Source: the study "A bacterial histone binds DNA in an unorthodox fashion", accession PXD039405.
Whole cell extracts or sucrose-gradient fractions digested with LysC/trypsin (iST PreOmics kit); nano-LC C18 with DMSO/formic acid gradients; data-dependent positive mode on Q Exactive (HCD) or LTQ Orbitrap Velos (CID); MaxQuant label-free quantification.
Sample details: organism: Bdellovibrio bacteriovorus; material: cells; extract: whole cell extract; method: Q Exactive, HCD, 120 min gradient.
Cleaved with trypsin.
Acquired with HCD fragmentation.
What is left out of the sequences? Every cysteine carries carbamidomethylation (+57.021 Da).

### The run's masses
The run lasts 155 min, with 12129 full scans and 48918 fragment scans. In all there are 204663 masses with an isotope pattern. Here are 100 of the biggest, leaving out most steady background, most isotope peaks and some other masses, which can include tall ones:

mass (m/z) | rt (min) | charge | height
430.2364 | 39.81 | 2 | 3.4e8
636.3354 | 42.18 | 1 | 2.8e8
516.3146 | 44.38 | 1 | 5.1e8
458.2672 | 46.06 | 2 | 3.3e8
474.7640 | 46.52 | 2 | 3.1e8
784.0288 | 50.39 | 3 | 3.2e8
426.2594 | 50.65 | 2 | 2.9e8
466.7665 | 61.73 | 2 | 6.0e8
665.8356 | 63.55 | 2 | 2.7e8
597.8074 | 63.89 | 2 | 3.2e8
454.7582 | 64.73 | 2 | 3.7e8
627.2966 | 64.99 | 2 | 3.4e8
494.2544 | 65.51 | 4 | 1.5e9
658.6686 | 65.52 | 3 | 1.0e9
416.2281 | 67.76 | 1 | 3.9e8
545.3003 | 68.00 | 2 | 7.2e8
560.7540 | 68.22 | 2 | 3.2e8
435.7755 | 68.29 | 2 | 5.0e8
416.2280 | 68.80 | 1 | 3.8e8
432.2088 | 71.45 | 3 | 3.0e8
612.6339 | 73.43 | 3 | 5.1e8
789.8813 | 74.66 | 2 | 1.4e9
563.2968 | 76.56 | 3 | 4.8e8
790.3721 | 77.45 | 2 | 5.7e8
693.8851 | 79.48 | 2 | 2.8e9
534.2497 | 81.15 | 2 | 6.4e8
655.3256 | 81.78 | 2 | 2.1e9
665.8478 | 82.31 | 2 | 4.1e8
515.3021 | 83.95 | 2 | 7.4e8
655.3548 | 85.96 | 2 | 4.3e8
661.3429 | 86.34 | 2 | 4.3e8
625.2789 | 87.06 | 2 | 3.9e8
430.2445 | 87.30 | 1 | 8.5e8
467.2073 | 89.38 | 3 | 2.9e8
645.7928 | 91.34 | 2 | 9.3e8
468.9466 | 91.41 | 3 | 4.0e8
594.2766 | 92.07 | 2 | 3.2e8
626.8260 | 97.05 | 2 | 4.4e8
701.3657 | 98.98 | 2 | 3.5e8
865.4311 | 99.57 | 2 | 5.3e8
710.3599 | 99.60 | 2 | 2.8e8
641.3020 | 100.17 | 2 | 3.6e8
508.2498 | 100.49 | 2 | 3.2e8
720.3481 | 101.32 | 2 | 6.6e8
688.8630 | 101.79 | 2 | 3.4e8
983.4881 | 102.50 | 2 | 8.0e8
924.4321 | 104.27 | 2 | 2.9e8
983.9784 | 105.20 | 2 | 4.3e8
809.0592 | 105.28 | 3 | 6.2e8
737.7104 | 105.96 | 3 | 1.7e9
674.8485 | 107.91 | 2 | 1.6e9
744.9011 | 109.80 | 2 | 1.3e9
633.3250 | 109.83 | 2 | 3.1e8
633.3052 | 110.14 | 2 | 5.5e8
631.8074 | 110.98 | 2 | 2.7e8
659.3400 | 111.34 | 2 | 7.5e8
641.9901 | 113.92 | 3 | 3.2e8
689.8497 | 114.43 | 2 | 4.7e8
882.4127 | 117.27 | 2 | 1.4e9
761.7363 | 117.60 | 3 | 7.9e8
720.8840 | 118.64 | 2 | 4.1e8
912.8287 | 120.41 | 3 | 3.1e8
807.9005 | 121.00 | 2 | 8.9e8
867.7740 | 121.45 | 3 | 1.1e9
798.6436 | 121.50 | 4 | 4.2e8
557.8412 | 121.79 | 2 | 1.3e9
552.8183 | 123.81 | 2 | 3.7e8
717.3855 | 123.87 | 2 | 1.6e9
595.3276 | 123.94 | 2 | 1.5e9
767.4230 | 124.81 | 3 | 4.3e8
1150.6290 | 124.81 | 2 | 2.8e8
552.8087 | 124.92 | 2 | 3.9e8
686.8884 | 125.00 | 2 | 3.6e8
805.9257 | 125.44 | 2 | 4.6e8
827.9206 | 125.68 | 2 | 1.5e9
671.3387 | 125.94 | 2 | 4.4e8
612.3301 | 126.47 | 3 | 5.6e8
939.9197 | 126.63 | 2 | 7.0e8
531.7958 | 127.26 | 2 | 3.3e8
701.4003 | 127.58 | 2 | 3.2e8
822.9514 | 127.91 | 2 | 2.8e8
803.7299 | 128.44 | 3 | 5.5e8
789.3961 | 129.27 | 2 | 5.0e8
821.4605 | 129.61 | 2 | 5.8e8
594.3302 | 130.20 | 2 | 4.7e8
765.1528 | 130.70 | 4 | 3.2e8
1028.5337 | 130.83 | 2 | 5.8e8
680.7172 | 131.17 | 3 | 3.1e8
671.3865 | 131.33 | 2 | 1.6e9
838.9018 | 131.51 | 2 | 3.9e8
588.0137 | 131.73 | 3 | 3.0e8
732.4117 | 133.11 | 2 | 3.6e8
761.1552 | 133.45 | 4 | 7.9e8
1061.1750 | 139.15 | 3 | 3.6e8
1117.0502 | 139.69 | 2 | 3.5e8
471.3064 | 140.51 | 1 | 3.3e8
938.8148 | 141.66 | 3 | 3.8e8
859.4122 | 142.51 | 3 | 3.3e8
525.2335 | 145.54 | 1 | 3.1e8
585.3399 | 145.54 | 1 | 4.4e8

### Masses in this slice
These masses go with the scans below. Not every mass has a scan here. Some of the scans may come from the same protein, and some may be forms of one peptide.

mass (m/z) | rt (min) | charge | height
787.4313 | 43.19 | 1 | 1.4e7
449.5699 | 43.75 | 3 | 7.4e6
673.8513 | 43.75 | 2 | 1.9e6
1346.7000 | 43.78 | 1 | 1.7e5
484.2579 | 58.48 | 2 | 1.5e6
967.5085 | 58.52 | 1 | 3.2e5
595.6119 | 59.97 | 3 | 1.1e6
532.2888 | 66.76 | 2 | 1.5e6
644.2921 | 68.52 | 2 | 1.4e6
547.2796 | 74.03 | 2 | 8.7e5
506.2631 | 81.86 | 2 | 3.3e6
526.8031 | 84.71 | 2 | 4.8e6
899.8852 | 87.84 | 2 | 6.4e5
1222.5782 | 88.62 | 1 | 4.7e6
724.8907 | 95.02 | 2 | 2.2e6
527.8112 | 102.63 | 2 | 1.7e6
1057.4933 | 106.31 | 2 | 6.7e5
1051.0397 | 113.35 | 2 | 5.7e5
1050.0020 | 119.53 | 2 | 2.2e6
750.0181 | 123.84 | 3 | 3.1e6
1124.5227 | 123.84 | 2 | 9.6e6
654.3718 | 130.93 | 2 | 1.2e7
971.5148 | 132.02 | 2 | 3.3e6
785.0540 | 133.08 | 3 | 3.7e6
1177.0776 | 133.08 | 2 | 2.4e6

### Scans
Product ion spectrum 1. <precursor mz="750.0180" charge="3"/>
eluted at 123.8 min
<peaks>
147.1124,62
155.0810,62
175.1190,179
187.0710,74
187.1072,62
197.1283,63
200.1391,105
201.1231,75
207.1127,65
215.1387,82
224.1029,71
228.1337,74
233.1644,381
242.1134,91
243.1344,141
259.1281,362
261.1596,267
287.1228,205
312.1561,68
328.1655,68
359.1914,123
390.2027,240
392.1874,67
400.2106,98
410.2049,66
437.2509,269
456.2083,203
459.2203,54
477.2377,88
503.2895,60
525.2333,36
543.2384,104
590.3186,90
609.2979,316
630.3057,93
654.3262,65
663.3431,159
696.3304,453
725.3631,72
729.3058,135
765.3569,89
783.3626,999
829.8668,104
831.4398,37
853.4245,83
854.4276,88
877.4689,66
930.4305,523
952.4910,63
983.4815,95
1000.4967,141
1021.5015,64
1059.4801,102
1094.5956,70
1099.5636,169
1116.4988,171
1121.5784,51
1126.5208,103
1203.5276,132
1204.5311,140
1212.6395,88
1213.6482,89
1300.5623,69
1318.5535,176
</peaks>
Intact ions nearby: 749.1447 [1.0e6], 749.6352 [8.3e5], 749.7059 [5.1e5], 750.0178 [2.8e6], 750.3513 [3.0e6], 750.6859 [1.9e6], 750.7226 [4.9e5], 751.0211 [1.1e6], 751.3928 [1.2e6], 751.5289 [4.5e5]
Annotated peaks: 783.3626: y7 | 930.4305: y8 | 696.3304: y6 | 233.1644: a2 | 609.2979: y5 | 437.2509: y3 | 261.1596: b2 | 390.2027: b3 | 456.2083: internal-PGSVD | 175.1190: y1 | 1318.5535: y12 | 1116.4988: y10 | 243.1344: internal-LE | 1204.5311: y11 13C | 1203.5276: y11 | 829.8668: y16++ | 543.2384: internal-PGSVDS | 1059.4801: y9 | 242.1134: internal-SPG | 590.3186: b5 | 765.3569: y7-H2O | 215.1387: internal-LE-CO | 201.1231: internal-IS | 187.0710: internal-GE | 224.1029: internal-SPG-H2O | 392.1874: y7++ | 155.0810: internal-PG | 187.1072: internal-SV | 503.2895: b4
ID: FLEISPGSVDSGEFSSGDYVR (near certain)
Source protein: ABC-type organic solvent resistance transport system substrate-bindin protein (Bd3803, Q6MGW6)

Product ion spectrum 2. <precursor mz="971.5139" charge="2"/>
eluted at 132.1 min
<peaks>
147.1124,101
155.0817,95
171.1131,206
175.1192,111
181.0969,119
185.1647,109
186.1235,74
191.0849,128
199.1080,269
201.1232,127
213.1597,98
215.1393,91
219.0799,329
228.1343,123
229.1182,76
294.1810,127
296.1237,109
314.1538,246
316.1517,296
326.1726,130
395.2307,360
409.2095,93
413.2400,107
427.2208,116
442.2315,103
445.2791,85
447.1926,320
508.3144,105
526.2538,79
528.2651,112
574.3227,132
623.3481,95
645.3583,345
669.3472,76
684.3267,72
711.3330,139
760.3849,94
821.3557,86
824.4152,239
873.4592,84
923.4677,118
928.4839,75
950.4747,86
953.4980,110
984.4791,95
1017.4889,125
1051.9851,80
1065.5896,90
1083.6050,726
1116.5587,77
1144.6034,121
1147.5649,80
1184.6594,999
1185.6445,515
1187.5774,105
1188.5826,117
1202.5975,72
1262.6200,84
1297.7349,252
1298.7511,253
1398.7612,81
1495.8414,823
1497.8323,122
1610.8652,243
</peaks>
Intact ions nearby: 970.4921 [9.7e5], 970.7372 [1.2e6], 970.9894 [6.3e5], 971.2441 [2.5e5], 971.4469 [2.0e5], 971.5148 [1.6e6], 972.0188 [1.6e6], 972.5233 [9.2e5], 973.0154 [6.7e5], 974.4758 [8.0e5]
Annotated peaks: 1184.6594: y11 | 1495.8414: y14 | 1083.6050: y10 | 645.3583: y6 | 219.0799: b2 | 447.1926: b4 | 316.1517: internal-SID | 199.1080: internal-PT | 1297.7349: y12 | 314.1538: b3-H2O | 1610.8652: y15 | 171.1131: internal-PT-CO | 574.3227: y5 | 326.1726: internal-IDP | 191.0849: a2 | 201.1232: internal-SI | 181.0969: internal-PT-H2O | 427.2208: internal-IDPT | 953.4980: y9-NH3 | 413.2400: internal-PTLT | 147.1124: y1 | 760.3849: y7 | 215.1393: internal-TL | 1065.5896: y10-H2O | 445.2791: y4 | 873.4592: y8 | 526.2538: internal-PLDAE | 229.1182: internal-ID
ID: MSIDPTLTLPLDAENALK (near certain)
Source protein: Putative glycosyltransferase (Bd1696, Q6MMD9)

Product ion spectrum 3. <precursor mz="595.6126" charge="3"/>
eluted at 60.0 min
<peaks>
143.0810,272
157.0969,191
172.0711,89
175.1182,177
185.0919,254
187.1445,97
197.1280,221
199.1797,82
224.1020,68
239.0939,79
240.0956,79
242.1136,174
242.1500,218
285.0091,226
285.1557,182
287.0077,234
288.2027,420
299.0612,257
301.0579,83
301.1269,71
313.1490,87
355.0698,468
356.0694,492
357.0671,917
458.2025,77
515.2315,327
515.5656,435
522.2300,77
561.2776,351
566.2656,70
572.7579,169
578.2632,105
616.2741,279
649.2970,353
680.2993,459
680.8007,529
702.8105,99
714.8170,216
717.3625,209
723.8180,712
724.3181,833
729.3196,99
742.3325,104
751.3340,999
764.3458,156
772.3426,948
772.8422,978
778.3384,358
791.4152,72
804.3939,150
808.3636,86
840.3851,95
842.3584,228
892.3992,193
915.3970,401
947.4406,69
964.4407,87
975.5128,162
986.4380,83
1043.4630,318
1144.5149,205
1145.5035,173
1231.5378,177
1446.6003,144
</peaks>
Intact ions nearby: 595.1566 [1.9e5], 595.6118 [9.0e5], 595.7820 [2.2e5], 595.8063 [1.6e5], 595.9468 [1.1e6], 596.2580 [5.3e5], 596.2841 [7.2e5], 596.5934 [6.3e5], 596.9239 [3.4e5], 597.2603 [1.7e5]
Annotated peaks: -
ID: not identified

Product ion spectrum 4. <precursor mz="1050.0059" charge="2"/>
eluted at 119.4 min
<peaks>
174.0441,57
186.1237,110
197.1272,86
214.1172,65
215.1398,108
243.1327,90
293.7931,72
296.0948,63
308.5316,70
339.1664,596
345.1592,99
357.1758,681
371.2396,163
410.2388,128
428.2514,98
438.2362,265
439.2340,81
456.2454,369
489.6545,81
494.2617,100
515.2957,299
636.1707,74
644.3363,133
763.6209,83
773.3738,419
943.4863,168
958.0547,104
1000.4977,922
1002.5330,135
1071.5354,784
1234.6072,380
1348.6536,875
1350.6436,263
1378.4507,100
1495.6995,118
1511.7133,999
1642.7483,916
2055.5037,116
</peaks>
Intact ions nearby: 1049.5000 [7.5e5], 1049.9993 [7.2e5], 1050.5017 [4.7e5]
Annotated peaks: 1511.7133: y14 | 1000.4977: y10 | 1642.7483: y15 | 1348.6536: y13 | 1071.5354: y11 | 357.1758: b3 | 339.1664: b3-H2O | 773.3738: y7 | 1234.6072: y12 | 456.2454: b4 | 515.2957: y5 | 438.2362: b4-H2O | 943.4863: y9 | 371.2396: y3 | 644.3363: y6 | 186.1237: internal-NV-CO | 215.1398: a2 | 345.1592: internal-NVM | 428.2514: a4 | 243.1327: b2 | 197.1272: internal-PV | 214.1172: internal-NV
ID: ELNVMYNYAGGIEEGSPVR picked at isotope +1 (near certain)
Source protein: ABC-type organic solvent resistance transport system substrate-bindin protein (Bd3803, Q6MGW6)

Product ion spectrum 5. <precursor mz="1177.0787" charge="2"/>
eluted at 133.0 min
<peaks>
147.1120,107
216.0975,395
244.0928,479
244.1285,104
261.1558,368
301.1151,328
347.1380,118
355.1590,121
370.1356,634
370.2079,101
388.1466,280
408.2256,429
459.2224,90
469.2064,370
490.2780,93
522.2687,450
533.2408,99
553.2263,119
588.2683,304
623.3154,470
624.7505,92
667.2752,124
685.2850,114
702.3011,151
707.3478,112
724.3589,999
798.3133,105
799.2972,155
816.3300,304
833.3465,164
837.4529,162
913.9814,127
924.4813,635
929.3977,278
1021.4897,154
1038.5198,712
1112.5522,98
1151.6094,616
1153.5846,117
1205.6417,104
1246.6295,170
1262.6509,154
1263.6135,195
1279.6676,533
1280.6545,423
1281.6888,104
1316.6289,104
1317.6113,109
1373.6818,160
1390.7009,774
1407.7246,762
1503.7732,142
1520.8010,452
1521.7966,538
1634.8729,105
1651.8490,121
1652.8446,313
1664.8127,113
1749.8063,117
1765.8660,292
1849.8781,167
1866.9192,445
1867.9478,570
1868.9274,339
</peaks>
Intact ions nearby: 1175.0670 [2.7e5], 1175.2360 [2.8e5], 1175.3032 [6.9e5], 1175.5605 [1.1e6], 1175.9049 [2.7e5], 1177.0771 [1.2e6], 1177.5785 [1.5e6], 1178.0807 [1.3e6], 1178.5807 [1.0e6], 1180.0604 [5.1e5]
Annotated peaks: 724.3589: y6 | 1390.7009: y12-NH3 | 1407.7246: y12 | 1038.5198: y9 | 924.4813: y8 | 370.1356: b4-H2O | 1151.6094: y10 | 1521.7966: y13 13C | 1279.6676: y11 | 244.0928: b2 | 623.3154: y5 | 1520.8010: y13 | 522.2687: y4 | 1866.9192: y16 | 408.2256: y3 | 216.0975: a2 | 469.2064: b5-H2O | 261.1558: y2 | 301.1151: b3 | 816.3300: b8-NH3 | 588.2683: b6 | 388.1466: b4 | 929.3977: b9-NH3 | 833.3465: b8 | 837.4529: y7 | 1021.4897: y9-NH3 | 1262.6509: y11-NH3 | 702.3011: b7 | 1503.7732: y13-NH3 | 1651.8490: y14 | 347.1380: internal-TNM | 685.2850: b7-NH3 | 147.1120: y1 | 244.1285: y2-NH3 | 370.2079: internal-IQQ
ID: NEGSVTNMIQQLNSLTTNFNK (near certain)
Source protein: ABC-type organic solvent resistance transport system substrate-bindin protein (Bd3803, Q6MGW6)

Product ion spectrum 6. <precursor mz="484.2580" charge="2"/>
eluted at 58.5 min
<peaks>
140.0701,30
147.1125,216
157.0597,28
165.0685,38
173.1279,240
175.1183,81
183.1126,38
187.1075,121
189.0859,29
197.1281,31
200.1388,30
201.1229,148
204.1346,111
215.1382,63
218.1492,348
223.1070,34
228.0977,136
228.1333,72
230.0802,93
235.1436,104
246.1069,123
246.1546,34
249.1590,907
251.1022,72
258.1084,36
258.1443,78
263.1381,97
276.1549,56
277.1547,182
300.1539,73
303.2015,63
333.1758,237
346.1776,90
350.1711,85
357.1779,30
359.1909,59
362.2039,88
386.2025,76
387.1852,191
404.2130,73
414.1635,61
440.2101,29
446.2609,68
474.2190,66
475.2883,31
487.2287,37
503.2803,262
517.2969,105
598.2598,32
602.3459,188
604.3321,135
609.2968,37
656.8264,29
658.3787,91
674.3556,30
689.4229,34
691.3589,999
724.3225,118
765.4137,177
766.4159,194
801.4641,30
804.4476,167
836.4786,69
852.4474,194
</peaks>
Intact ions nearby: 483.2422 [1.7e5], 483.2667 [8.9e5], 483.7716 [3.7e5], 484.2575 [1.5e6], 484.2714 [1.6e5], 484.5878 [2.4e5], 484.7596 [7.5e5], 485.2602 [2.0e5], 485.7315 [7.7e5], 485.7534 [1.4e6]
Annotated peaks: 691.3589: y7 | 249.1590: a2 | 218.1492: y2 | 333.1758: y3 | 147.1125: y1 | 387.1852: internal-SAID | 277.1547: b2 | 804.4476: y8 | 201.1229: y2-NH3 | 228.0977: internal-SSA-H2O | 604.3321: y6 | 246.1069: internal-SSA | 517.2969: y5 | 346.1776: b3-H2O | 300.1539: internal-AID | 446.2609: y4 | 359.1909: internal-LSSA | 200.1388: y2-H2O
ID: YLSSAIDAK (near certain)
Source protein: Uncharacterized protein (B9G79_02030, A0A1Z3N4M4)

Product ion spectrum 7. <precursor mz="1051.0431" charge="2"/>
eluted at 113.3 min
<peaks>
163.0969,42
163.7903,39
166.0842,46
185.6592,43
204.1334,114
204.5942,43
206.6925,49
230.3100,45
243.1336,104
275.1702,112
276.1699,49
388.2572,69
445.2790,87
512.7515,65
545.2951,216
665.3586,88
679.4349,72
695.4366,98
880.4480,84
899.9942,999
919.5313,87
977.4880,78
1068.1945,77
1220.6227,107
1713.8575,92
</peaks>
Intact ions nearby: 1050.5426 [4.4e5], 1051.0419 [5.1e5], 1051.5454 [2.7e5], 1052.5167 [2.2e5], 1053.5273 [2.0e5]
Annotated peaks: 899.9942: y17++ | 545.2951: y11-NH3++ | 204.1334: y2 | 275.1702: y3 | 1220.6227: b11 | 665.3586: y7 | 445.2790: y5 | 880.4480: y9 | 977.4880: b19++ | 388.2572: y4
ID: GEDPPRVDQLISQGYGLAGK picked at isotope +1 (very likely)
Source protein: ABC-type organic solvent resistance transport system substrate-bindin protein (Bd3803, Q6MGW6)

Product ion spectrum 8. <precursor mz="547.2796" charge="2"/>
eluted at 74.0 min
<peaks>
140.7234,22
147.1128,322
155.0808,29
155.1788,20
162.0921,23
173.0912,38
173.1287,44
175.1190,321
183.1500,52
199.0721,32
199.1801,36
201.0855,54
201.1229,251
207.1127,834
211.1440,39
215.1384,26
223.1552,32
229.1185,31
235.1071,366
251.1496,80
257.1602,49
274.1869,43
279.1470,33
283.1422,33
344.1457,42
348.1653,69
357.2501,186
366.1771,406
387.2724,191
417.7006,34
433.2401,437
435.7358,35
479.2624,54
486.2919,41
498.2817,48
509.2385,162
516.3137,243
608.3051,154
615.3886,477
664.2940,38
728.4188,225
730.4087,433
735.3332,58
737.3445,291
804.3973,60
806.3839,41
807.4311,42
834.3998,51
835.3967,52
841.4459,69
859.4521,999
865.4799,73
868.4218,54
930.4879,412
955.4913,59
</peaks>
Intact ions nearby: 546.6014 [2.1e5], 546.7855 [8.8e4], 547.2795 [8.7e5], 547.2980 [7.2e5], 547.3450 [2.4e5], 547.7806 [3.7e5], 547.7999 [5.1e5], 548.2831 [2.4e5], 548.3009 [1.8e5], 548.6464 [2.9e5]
Annotated peaks: 859.4521: y7 | 207.1127: a2 | 730.4087: y6 | 930.4879: y8 | 235.1071: b2 | 175.1190: y1 | 516.3137: y4 | 387.2724: y3 | 841.4459: y7-H2O | 201.0855: internal-AE | 257.1602: y2-NH3 | 274.1869: y2 | 344.1457: internal-EDV | 173.0912: internal-AE-CO
ID: YAEDVEIVR (near certain)
Source protein: Putative glycosyltransferase (Bd1696, Q6MMD9)
Probably co-isolated: DIHLEEPIK [z=2] - 147.1128: y1 | 229.1185: b2 | 357.2501: y3 | 366.1771: b3 | 479.2624: b4 | 486.2919: y4 | 608.3051: b5 | 728.4188: y6 | 737.3445: b6 | 834.3998: b7 | 865.4799: y7

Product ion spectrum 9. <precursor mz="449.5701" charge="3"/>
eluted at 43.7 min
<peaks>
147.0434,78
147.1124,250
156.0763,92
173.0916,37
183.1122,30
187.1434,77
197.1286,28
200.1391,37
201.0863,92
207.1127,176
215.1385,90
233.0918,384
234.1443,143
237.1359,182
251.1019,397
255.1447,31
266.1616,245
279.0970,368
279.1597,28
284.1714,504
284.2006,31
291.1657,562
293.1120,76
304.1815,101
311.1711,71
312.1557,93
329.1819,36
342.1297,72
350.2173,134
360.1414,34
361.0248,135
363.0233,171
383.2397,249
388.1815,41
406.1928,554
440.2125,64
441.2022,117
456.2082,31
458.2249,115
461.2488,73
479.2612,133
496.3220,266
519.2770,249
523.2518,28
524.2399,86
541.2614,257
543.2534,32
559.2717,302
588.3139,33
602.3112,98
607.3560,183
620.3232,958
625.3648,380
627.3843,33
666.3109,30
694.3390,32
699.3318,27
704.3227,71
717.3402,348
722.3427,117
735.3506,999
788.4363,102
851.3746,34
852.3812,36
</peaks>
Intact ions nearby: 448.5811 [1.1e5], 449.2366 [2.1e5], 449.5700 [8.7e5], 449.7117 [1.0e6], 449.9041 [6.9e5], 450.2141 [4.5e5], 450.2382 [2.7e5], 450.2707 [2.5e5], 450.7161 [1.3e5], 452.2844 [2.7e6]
Annotated peaks: 284.1714: y2 | 625.3648: y5 | 559.2717: b5 | 496.3220: y4 | 541.2614: b5-H2O | 147.1124: y1 | 383.2397: y3 | 266.1616: y2-H2O | 607.3560: y5-H2O | 350.2173: internal-LVH | 479.2612: internal-ELVH | 441.2022: b4-NH3 | 722.3427: b6 | 458.2249: b4 | 788.4363: y6 | 304.1815: y5-H2O++ | 312.1557: b3-NH3 | 342.1297: internal-EET-H2O | 704.3227: b6-H2O | 311.1711: b3-H2O | 440.2125: b4-H2O | 200.1391: b2 | 852.3812: b7 13C | 329.1819: b3 | 851.3746: b7 | 360.1414: internal-EET | 694.3390: a6 | 183.1122: b2-NH3
ID: KAEETYELVHK (near certain)
Source protein: ABC-type organic solvent resistance transport system substrate-bindin protein (Bd3803, Q6MGW6)

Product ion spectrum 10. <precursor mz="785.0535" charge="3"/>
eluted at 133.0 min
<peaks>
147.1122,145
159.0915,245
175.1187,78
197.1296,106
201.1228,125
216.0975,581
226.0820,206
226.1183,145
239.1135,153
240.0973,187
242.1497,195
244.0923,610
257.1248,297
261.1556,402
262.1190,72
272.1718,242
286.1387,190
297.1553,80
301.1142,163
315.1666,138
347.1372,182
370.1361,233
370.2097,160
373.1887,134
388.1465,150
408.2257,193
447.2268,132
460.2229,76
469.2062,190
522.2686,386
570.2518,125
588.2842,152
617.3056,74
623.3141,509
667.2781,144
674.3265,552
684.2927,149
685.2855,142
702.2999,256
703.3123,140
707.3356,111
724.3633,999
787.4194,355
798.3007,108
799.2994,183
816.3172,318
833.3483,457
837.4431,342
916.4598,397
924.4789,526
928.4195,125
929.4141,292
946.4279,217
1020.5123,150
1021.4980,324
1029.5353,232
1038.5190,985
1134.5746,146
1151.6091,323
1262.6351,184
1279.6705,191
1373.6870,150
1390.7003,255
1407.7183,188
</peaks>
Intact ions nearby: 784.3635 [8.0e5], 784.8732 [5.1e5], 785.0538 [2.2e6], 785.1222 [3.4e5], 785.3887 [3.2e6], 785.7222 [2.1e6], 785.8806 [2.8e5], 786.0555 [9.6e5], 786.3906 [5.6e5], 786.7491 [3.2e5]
Same neutral mass as scan 5, in a different charge state and at about the same time. Recurring here: scan 5's y5, y6, y7, y8, y9, y10, y11 and y12.
Annotated peaks: 724.3633: y6 | 1038.5190: y9 | 244.0923: b2 | 216.0975: a2 | 924.4789: y8 | 623.3141: y5 | 833.3483: b8 | 261.1556: y2 | 522.2686: y4 | 837.4431: y7 | 1021.4980: y9-NH3 | 1151.6091: y10 | 816.3172: b8-NH3 | 257.1248: internal-QQ | 929.4141: b9-NH3 | 702.2999: b7 | 1390.7003: y12-NH3 | 370.1361: b4-H2O | 946.4279: b9 | 226.0820: b2-H2O | 242.1497: internal-IQ | 408.2257: y3 | 1279.6705: y11 | 469.2062: b5-H2O | 1407.7183: y12 | 1262.6351: y11-NH3 | 347.1372: internal-TNM | 301.1142: b3 | 370.2097: internal-IQQ | 388.1465: b4 | 1020.5123: y9-H2O | 684.2927: b7-H2O | 1134.5746: y10-NH3 | 147.1122: y1 | 685.2855: b7-NH3 | 315.1666: internal-VTN | 373.1887: internal-MIQ | 928.4195: b9-H2O | 201.1228: internal-VT | 570.2518: b6-H2O | 707.3356: y6-NH3 | 297.1553: internal-VTN-H2O | 460.2229: internal-TNMI | 262.1190: internal-NF
ID: NEGSVTNMIQQLNSLTTNFNK (near certain)
Source protein: ABC-type organic solvent resistance transport system substrate-bindin protein (Bd3803, Q6MGW6)

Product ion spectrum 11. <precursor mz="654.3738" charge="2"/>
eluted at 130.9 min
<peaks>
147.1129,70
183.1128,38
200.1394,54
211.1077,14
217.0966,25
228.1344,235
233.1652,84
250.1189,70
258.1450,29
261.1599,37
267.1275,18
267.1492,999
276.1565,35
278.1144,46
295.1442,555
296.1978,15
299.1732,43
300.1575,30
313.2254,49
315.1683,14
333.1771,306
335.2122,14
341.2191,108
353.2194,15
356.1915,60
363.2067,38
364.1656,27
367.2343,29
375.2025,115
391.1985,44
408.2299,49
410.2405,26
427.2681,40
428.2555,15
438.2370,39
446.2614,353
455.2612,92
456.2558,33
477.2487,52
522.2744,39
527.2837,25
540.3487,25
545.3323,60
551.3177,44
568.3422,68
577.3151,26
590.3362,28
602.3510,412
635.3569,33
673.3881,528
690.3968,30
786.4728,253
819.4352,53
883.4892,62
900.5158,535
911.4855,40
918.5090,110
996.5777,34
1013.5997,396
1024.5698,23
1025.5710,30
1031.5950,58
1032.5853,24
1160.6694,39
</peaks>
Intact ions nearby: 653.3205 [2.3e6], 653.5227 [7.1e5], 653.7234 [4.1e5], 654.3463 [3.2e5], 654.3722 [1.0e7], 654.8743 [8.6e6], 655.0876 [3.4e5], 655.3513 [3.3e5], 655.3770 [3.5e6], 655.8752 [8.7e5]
Annotated peaks: 267.1492: a2 | 295.1442: b2 | 900.5158: y9 | 673.3881: y7 | 602.3510: y6 | 1013.5997: y10 | 446.2614: y4 | 333.1771: y3 | 786.4728: y8 | 228.1344: internal-IN | 375.2025: internal-FIN | 341.2191: internal-INL | 233.1652: internal-FI-CO | 147.1129: y1 | 883.4892: y9-NH3 | 545.3323: y5 | 356.1915: internal-NLAG | 200.1394: internal-IN-CO | 408.2299: b3 | 299.1732: internal-NLA | 1160.6694: y11 | 522.2744: b4 | 261.1599: internal-FI | 276.1565: y2 | 996.5777: y10-NH3 | 635.3569: b5 | 300.1575: internal-IGE | 258.1450: y2-H2O | 1032.5853: b10 | 428.2555: y4-H2O | 315.1683: y3-H2O
ID: FFINLAGVIGEK (near certain)
Source protein: ABC-type organic solvent resistance transport system substrate-bindin protein (Bd3803, Q6MGW6)

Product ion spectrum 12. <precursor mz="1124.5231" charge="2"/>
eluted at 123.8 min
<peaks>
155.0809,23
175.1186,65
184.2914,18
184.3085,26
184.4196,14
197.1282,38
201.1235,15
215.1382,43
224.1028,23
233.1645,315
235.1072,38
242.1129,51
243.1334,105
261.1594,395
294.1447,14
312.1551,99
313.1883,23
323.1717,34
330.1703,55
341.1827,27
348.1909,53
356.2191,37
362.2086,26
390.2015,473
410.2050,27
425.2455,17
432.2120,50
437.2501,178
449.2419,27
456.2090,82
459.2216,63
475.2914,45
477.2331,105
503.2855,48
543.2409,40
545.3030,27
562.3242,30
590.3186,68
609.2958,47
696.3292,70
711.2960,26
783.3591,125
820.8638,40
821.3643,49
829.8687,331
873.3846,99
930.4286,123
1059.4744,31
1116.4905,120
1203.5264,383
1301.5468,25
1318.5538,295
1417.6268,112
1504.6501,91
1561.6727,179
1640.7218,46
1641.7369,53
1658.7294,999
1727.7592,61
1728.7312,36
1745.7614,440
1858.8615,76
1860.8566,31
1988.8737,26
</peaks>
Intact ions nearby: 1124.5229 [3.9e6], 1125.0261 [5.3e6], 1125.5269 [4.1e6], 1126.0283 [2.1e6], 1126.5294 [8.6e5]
Same neutral mass as scan 1, at another charge and at about the same time. The peaks in common include scan 1's y6, y7, y8, y9, y10, y11, y12 and y16++.
Annotated peaks: 1658.7294: y16 | 390.2015: b3 | 1745.7614: y17 | 261.1594: b2 | 1203.5264: y11 | 829.8687: y16++ | 233.1645: a2 | 1318.5538: y12 | 1561.6727: y15 | 437.2501: y3 | 783.3591: y7 | 930.4286: y8 | 1116.4905: y10 | 1417.6268: y13 | 243.1334: internal-LE | 873.3846: y17++ | 1504.6501: y14 | 456.2090: internal-PGSVD | 696.3292: y6 | 590.3186: b5 | 175.1186: y1 | 1727.7592: y17-H2O | 1641.7369: y16-H2O 13C | 242.1129: internal-SPG | 821.3643: y16-H2O++ 13C | 503.2855: b4 | 609.2958: y5 | 1640.7218: y16-H2O | 475.2914: a4 | 215.1382: internal-LE-CO | 543.2409: internal-PGSVDS | 820.8638: y16-H2O++ | 235.1072: internal-FS | 356.2191: internal-LEI | 1728.7312: y17-NH3 | 1059.4744: y9 | 562.3242: a5 | 341.1827: internal-PGSV | 362.2086: a3 | 224.1028: internal-SPG-H2O | 155.0809: internal-PG | 201.1235: internal-IS
ID: FLEISPGSVDSGEFSSGDYVR (near certain)
Source protein: ABC-type organic solvent resistance transport system substrate-bindin protein (Bd3803, Q6MGW6)

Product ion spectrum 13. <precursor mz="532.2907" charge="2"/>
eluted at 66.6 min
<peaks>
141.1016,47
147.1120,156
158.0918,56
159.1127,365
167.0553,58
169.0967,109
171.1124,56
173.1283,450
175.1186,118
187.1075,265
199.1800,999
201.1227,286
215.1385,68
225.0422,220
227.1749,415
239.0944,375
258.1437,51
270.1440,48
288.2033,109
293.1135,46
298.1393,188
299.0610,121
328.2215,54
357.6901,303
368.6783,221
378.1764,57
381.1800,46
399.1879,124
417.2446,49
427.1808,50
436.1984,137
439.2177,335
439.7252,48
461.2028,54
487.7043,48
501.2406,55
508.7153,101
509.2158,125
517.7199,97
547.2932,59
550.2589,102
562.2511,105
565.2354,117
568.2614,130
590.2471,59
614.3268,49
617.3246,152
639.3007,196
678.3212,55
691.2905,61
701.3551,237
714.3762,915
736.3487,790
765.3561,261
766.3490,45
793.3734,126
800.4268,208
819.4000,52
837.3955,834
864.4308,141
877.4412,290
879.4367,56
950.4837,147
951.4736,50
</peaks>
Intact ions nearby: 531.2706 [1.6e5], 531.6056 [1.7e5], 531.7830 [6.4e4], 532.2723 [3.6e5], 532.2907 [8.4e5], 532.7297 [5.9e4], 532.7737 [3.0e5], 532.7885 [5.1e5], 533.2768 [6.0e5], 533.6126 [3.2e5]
Annotated peaks: 199.1800: a2 | 837.3955: y7 | 736.3487: y6 | 227.1749: b2 | 439.2177: y3 | 368.6783: y6++ | 639.3007: y5 | 298.1393: internal-PAE | 147.1120: y1 | 950.4837: y8 | 568.2614: y4 | 399.1879: internal-TPAE | 590.2471: internal-PAEYE | 461.2028: internal-PAEY | 328.2215: b3 | 258.1437: y2-H2O | 270.1440: internal-TPA
ID: IITPAEYEK (very likely)
Source protein: Uncharacterized protein (B9G79_02030, A0A1Z3N4M4)
Probably co-isolated: SVYPAEEIR [z=2] - 175.1186: y1 | 187.1075: b2 | 288.2033: y2 | 417.2446: y3 | 617.3246: y5 | 714.3762: y6 | 877.4412: y7

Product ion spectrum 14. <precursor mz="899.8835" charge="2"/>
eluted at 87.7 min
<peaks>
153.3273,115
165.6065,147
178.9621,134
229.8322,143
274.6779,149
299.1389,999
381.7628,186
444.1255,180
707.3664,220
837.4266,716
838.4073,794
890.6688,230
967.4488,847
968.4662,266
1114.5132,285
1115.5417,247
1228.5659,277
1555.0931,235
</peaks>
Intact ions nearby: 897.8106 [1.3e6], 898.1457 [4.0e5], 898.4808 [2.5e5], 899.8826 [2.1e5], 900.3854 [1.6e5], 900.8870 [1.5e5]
Annotated peaks: 299.1389: a2 | 967.4488: y8 | 838.4073: y7 | 1114.5132: y9 | 1228.5659: y10 | 707.3664: y6
ID: YYEDNFEMTTQTTR (very likely)
Source protein: Putative glycosyltransferase (Bd1696, Q6MMD9)

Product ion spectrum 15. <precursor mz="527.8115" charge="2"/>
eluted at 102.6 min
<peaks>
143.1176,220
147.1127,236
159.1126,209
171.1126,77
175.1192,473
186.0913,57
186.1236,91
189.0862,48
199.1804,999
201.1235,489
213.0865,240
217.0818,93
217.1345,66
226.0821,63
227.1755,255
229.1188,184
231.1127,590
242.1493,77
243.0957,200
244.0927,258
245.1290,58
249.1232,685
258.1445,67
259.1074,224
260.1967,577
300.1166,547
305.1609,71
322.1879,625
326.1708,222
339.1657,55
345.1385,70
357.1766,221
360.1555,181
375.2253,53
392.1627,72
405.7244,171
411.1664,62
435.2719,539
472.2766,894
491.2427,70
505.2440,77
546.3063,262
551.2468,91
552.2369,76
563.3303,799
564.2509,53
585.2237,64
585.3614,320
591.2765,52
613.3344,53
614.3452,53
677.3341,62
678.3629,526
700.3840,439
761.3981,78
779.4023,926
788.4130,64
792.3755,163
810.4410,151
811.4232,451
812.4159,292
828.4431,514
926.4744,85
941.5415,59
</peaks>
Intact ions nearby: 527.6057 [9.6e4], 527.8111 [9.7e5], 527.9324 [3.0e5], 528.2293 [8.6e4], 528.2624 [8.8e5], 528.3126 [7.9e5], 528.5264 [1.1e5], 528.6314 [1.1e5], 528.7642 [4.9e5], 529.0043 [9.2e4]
Annotated peaks: 199.1804: a2 | 472.2766: y4 | 260.1967: y2 | 828.4431: y7 | 811.4232: y7-NH3 | 700.3840: y6 | 585.3614: y5 | 227.1755: b2 | 147.1127: y1 | 326.1708: internal-DLP | 357.1766: internal-LQD | 405.7244: y7-H2O++ | 810.4410: y7-H2O | 375.2253: y3
ID: LLQDLPDLK (near certain)
Source protein: Putative glycosyltransferase (Bd1696, Q6MMD9)
Probably co-isolated: EFTDQIFR [z=2] - 175.1192: y1 | 322.1879: y2 | 435.2719: y3 | 563.3303: y4 | 779.4023: y6 | 926.4744: y7

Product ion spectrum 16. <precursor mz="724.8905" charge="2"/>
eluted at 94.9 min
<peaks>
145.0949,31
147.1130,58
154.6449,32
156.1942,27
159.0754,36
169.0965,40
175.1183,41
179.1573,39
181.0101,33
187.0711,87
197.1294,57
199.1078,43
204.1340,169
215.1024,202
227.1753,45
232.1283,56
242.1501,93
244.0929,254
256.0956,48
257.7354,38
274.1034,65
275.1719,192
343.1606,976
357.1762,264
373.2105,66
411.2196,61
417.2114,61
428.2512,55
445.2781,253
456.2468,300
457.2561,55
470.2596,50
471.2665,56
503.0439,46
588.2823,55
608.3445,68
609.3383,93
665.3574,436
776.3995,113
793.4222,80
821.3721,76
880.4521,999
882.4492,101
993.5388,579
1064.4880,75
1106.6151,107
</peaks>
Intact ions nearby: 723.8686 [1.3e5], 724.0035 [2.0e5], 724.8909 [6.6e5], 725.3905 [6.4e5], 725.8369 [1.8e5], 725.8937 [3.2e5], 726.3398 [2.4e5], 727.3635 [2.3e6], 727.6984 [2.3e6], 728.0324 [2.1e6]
Annotated peaks: 880.4521: y9 | 343.1606: b3 | 993.5388: y10 | 665.3574: y7 | 456.2468: b4 | 357.1762: internal-DQL | 244.0929: internal-DQ | 445.2781: y5 | 215.1024: b2 | 275.1719: y3 | 204.1340: y2 | 776.3995: y8-NH3 | 1106.6151: y11 | 242.1501: internal-QL | 609.3383: y12-NH3++ | 793.4222: y8 | 608.3445: y6 | 147.1130: y1 | 428.2512: y5-NH3 | 470.2596: internal-DQLI | 227.1753: internal-LI
ID: VDQLISQGYGLAGK (near certain)
Source protein: ABC-type organic solvent resistance transport system substrate-bindin protein (Bd3803, Q6MGW6)

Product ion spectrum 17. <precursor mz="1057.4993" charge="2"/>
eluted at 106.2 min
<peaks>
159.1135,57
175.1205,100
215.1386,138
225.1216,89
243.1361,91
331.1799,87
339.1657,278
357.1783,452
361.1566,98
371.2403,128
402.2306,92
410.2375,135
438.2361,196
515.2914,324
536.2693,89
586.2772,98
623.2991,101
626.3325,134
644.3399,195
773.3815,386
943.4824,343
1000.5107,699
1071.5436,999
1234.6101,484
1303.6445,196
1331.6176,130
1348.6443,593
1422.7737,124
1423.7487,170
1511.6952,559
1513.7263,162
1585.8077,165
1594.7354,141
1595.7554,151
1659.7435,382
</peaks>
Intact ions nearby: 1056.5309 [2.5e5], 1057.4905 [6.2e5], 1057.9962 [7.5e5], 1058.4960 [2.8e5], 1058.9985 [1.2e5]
Annotated peaks: 1071.5436: y11 | 1000.5107: y10 | 1348.6443: y13 | 1511.6952: y14 | 1234.6101: y12 | 357.1783: b3 | 773.3815: y7 | 943.4824: y9 | 515.2914: y5 | 339.1657: b3-H2O | 438.2361: b4-H2O | 644.3399: y6 | 215.1386: a2 | 626.3325: y6-H2O | 1331.6176: y13-NH3 | 371.2403: y3 | 175.1205: y1 | 361.1566: internal-NVM[Oxidation] | 243.1361: b2 | 536.2693: y11++ | 225.1216: b2-H2O
ID: ELNVM[Oxidation]YNYAGGIEEGSPVR (near certain)
Source protein: ABC-type organic solvent resistance transport system substrate-bindin protein (Bd3803, Q6MGW6)

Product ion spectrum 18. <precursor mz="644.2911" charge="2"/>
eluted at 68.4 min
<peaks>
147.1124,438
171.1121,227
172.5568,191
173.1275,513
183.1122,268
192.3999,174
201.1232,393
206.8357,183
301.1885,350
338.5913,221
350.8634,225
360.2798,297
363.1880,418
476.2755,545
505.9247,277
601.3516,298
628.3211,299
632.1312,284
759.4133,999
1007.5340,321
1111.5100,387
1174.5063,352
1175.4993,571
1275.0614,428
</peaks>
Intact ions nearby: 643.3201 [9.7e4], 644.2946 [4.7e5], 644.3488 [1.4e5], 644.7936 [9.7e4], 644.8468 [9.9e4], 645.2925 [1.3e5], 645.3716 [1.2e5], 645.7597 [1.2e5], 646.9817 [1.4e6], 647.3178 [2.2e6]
Annotated peaks: 476.2755: y4 | 173.1275: a2 | 147.1124: y1 | 363.1880: y3 | 201.1232: b2 | 1174.5063: y10 | 183.1122: b2-H2O
ID: ISDDM[Oxidation]AYLTDK (near certain)
Source protein: ABC-type organic solvent resistance transport system substrate-bindin protein (Bd3803, Q6MGW6)

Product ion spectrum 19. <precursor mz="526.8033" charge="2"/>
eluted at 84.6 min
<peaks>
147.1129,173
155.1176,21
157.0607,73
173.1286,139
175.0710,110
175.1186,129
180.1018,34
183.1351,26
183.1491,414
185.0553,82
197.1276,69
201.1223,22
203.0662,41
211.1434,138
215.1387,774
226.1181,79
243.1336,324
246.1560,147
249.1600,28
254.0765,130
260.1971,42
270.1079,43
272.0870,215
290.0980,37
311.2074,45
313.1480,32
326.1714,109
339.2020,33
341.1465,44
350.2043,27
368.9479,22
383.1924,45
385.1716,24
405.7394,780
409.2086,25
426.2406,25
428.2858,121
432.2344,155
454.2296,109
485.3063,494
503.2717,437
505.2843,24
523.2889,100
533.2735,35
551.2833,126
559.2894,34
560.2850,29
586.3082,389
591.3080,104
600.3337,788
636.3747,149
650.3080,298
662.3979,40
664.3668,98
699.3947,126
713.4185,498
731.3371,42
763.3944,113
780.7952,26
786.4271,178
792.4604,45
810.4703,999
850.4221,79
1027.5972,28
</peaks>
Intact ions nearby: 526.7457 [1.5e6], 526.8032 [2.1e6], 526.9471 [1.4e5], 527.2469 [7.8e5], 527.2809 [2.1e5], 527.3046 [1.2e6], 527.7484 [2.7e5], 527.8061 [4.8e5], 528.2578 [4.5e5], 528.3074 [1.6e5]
Annotated peaks: 810.4703: y8 | 600.3337: y6 | 405.7394: y8++ | 215.1387: a2 | 713.4185: y7 | 485.3063: y5 | 183.1491: internal-PL-CO | 243.1336: b2 | 147.1129: y1 | 211.1434: internal-PL | 551.2833: internal-PLDGPA | 428.2858: y4 | 326.1714: internal-PLD | 226.1181: internal-GPA | 792.4604: y8-H2O | 383.1924: internal-PLDG | 341.1465: internal-DGPA | 270.1079: internal-DGP | 260.1971: y2 | 339.2020: internal-GPAL
ID: LEPLDGPALK (very likely); else LEPLDGPAIK (long shot)
The I/L forms fit the peaks equally well.
Source protein: ABC-type organic solvent resistance transport system substrate-bindin protein (Bd3803, Q6MGW6)
Probably co-isolated: DSSLM[Oxidation]AWAR [z=2] - 175.1186: y1 | 203.0662: b2 | 246.1560: y2 | 290.0980: b3 | 432.2344: y3 | 503.2717: y4 | 650.3080: y5 | 763.3944: y6 | 850.4221: y7

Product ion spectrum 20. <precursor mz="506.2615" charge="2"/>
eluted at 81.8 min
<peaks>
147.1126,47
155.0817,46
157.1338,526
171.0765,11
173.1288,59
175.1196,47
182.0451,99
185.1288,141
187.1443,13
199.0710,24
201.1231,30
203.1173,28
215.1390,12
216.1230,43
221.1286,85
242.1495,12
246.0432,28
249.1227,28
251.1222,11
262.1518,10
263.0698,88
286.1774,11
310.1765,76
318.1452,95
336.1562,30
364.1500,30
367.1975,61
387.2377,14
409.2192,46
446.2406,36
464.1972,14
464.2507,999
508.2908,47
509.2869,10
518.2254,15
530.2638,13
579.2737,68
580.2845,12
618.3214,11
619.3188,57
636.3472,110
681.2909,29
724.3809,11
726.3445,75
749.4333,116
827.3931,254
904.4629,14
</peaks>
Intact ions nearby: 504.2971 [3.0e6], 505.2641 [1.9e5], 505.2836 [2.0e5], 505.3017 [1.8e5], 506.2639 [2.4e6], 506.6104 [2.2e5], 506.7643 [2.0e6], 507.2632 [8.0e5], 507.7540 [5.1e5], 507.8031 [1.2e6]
Annotated peaks: 464.2507: y4 | 157.1338: a2 | 827.3931: y7 | 185.1288: b2 | 318.1452: internal-PGY | 221.1286: internal-TF-CO | 310.1765: y2 | 726.3445: y6 | 579.2737: y5 | 367.1975: y3 | 147.1126: y1 | 155.0817: internal-PG | 446.2406: y4-H2O | 364.1500: internal-TFD | 249.1227: internal-TF | 187.1443: internal-IT-CO | 530.2638: b5-H2O | 215.1390: internal-IT | 286.1774: b3
ID: AITFDPGYK (near certain)
Source protein: ABC-type organic solvent resistance transport system substrate-bindin protein (Bd3803, Q6MGW6)

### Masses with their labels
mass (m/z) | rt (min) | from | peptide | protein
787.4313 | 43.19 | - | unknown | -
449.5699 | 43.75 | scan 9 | KAEETYELVHK | ABC-type organic solvent resistance transport system substrate-bindin protein (Q6MGW6)
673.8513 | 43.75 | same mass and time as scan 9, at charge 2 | KAEETYELVHK | ABC-type organic solvent resistance transport system substrate-bindin protein (Q6MGW6)
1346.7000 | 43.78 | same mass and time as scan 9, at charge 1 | KAEETYELVHK | ABC-type organic solvent resistance transport system substrate-bindin protein (Q6MGW6)
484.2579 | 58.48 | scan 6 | YLSSAIDAK | Uncharacterized protein (A0A1Z3N4M4)
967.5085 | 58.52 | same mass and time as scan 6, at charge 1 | YLSSAIDAK | Uncharacterized protein (A0A1Z3N4M4)
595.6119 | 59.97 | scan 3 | unknown | -
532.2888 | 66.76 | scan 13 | IITPAEYEK | Uncharacterized protein (A0A1Z3N4M4)
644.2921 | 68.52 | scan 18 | ISDDM[Oxidation]AYLTDK | ABC-type organic solvent resistance transport system substrate-bindin protein (Q6MGW6)
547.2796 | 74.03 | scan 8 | YAEDVEIVR | Putative glycosyltransferase (Q6MMD9)
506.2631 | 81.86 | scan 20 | AITFDPGYK | ABC-type organic solvent resistance transport system substrate-bindin protein (Q6MGW6)
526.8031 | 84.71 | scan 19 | LEPLDGPALK | ABC-type organic solvent resistance transport system substrate-bindin protein (Q6MGW6)
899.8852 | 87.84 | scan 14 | YYEDNFEMTTQTTR | Putative glycosyltransferase (Q6MMD9)
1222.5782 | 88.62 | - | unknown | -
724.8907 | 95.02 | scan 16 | VDQLISQGYGLAGK | ABC-type organic solvent resistance transport system substrate-bindin protein (Q6MGW6)
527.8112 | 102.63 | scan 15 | LLQDLPDLK | Putative glycosyltransferase (Q6MMD9)
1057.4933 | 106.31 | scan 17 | ELNVM[Oxidation]YNYAGGIEEGSPVR | ABC-type organic solvent resistance transport system substrate-bindin protein (Q6MGW6)
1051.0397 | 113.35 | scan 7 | GEDPPRVDQLISQGYGLAGK picked at isotope +1 | ABC-type organic solvent resistance transport system substrate-bindin protein (Q6MGW6)
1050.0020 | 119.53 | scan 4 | ELNVMYNYAGGIEEGSPVR picked at isotope +1 | ABC-type organic solvent resistance transport system substrate-bindin protein (Q6MGW6)
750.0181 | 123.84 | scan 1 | FLEISPGSVDSGEFSSGDYVR | ABC-type organic solvent resistance transport system substrate-bindin protein (Q6MGW6)
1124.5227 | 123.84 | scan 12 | FLEISPGSVDSGEFSSGDYVR | ABC-type organic solvent resistance transport system substrate-bindin protein (Q6MGW6)
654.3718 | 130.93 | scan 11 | FFINLAGVIGEK | ABC-type organic solvent resistance transport system substrate-bindin protein (Q6MGW6)
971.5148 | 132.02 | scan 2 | MSIDPTLTLPLDAENALK | Putative glycosyltransferase (Q6MMD9)
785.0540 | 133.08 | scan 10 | NEGSVTNMIQQLNSLTTNFNK | ABC-type organic solvent resistance transport system substrate-bindin protein (Q6MGW6)
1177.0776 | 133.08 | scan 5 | NEGSVTNMIQQLNSLTTNFNK | ABC-type organic solvent resistance transport system substrate-bindin protein (Q6MGW6)

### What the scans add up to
- Scans 1, 4, 5, 7, 9, 10, 11, 12, 16, 17, 18, 19 and 20: 10 peptides of ABC-type organic solvent resistance transport system substrate-bindin protein (Bd3803, Q6MGW6). These scans cover residues 36-54, 65-73, 102-154, 162-182, 206-216, 221-231 and 236-245 of its 258 residues.
- Scans 2, 8, 14 and 15: 4 peptides of Putative glycosyltransferase (Bd1696, Q6MMD9). These scans cover residues 59-67, 204-221, 247-255 and 383-396 of its 405 residues.
- Scans 6 and 13: 2 peptides of Uncharacterized protein (B9G79_02030, A0A1Z3N4M4). These scans cover residues 198-206 and 262-270 of its 350 residues.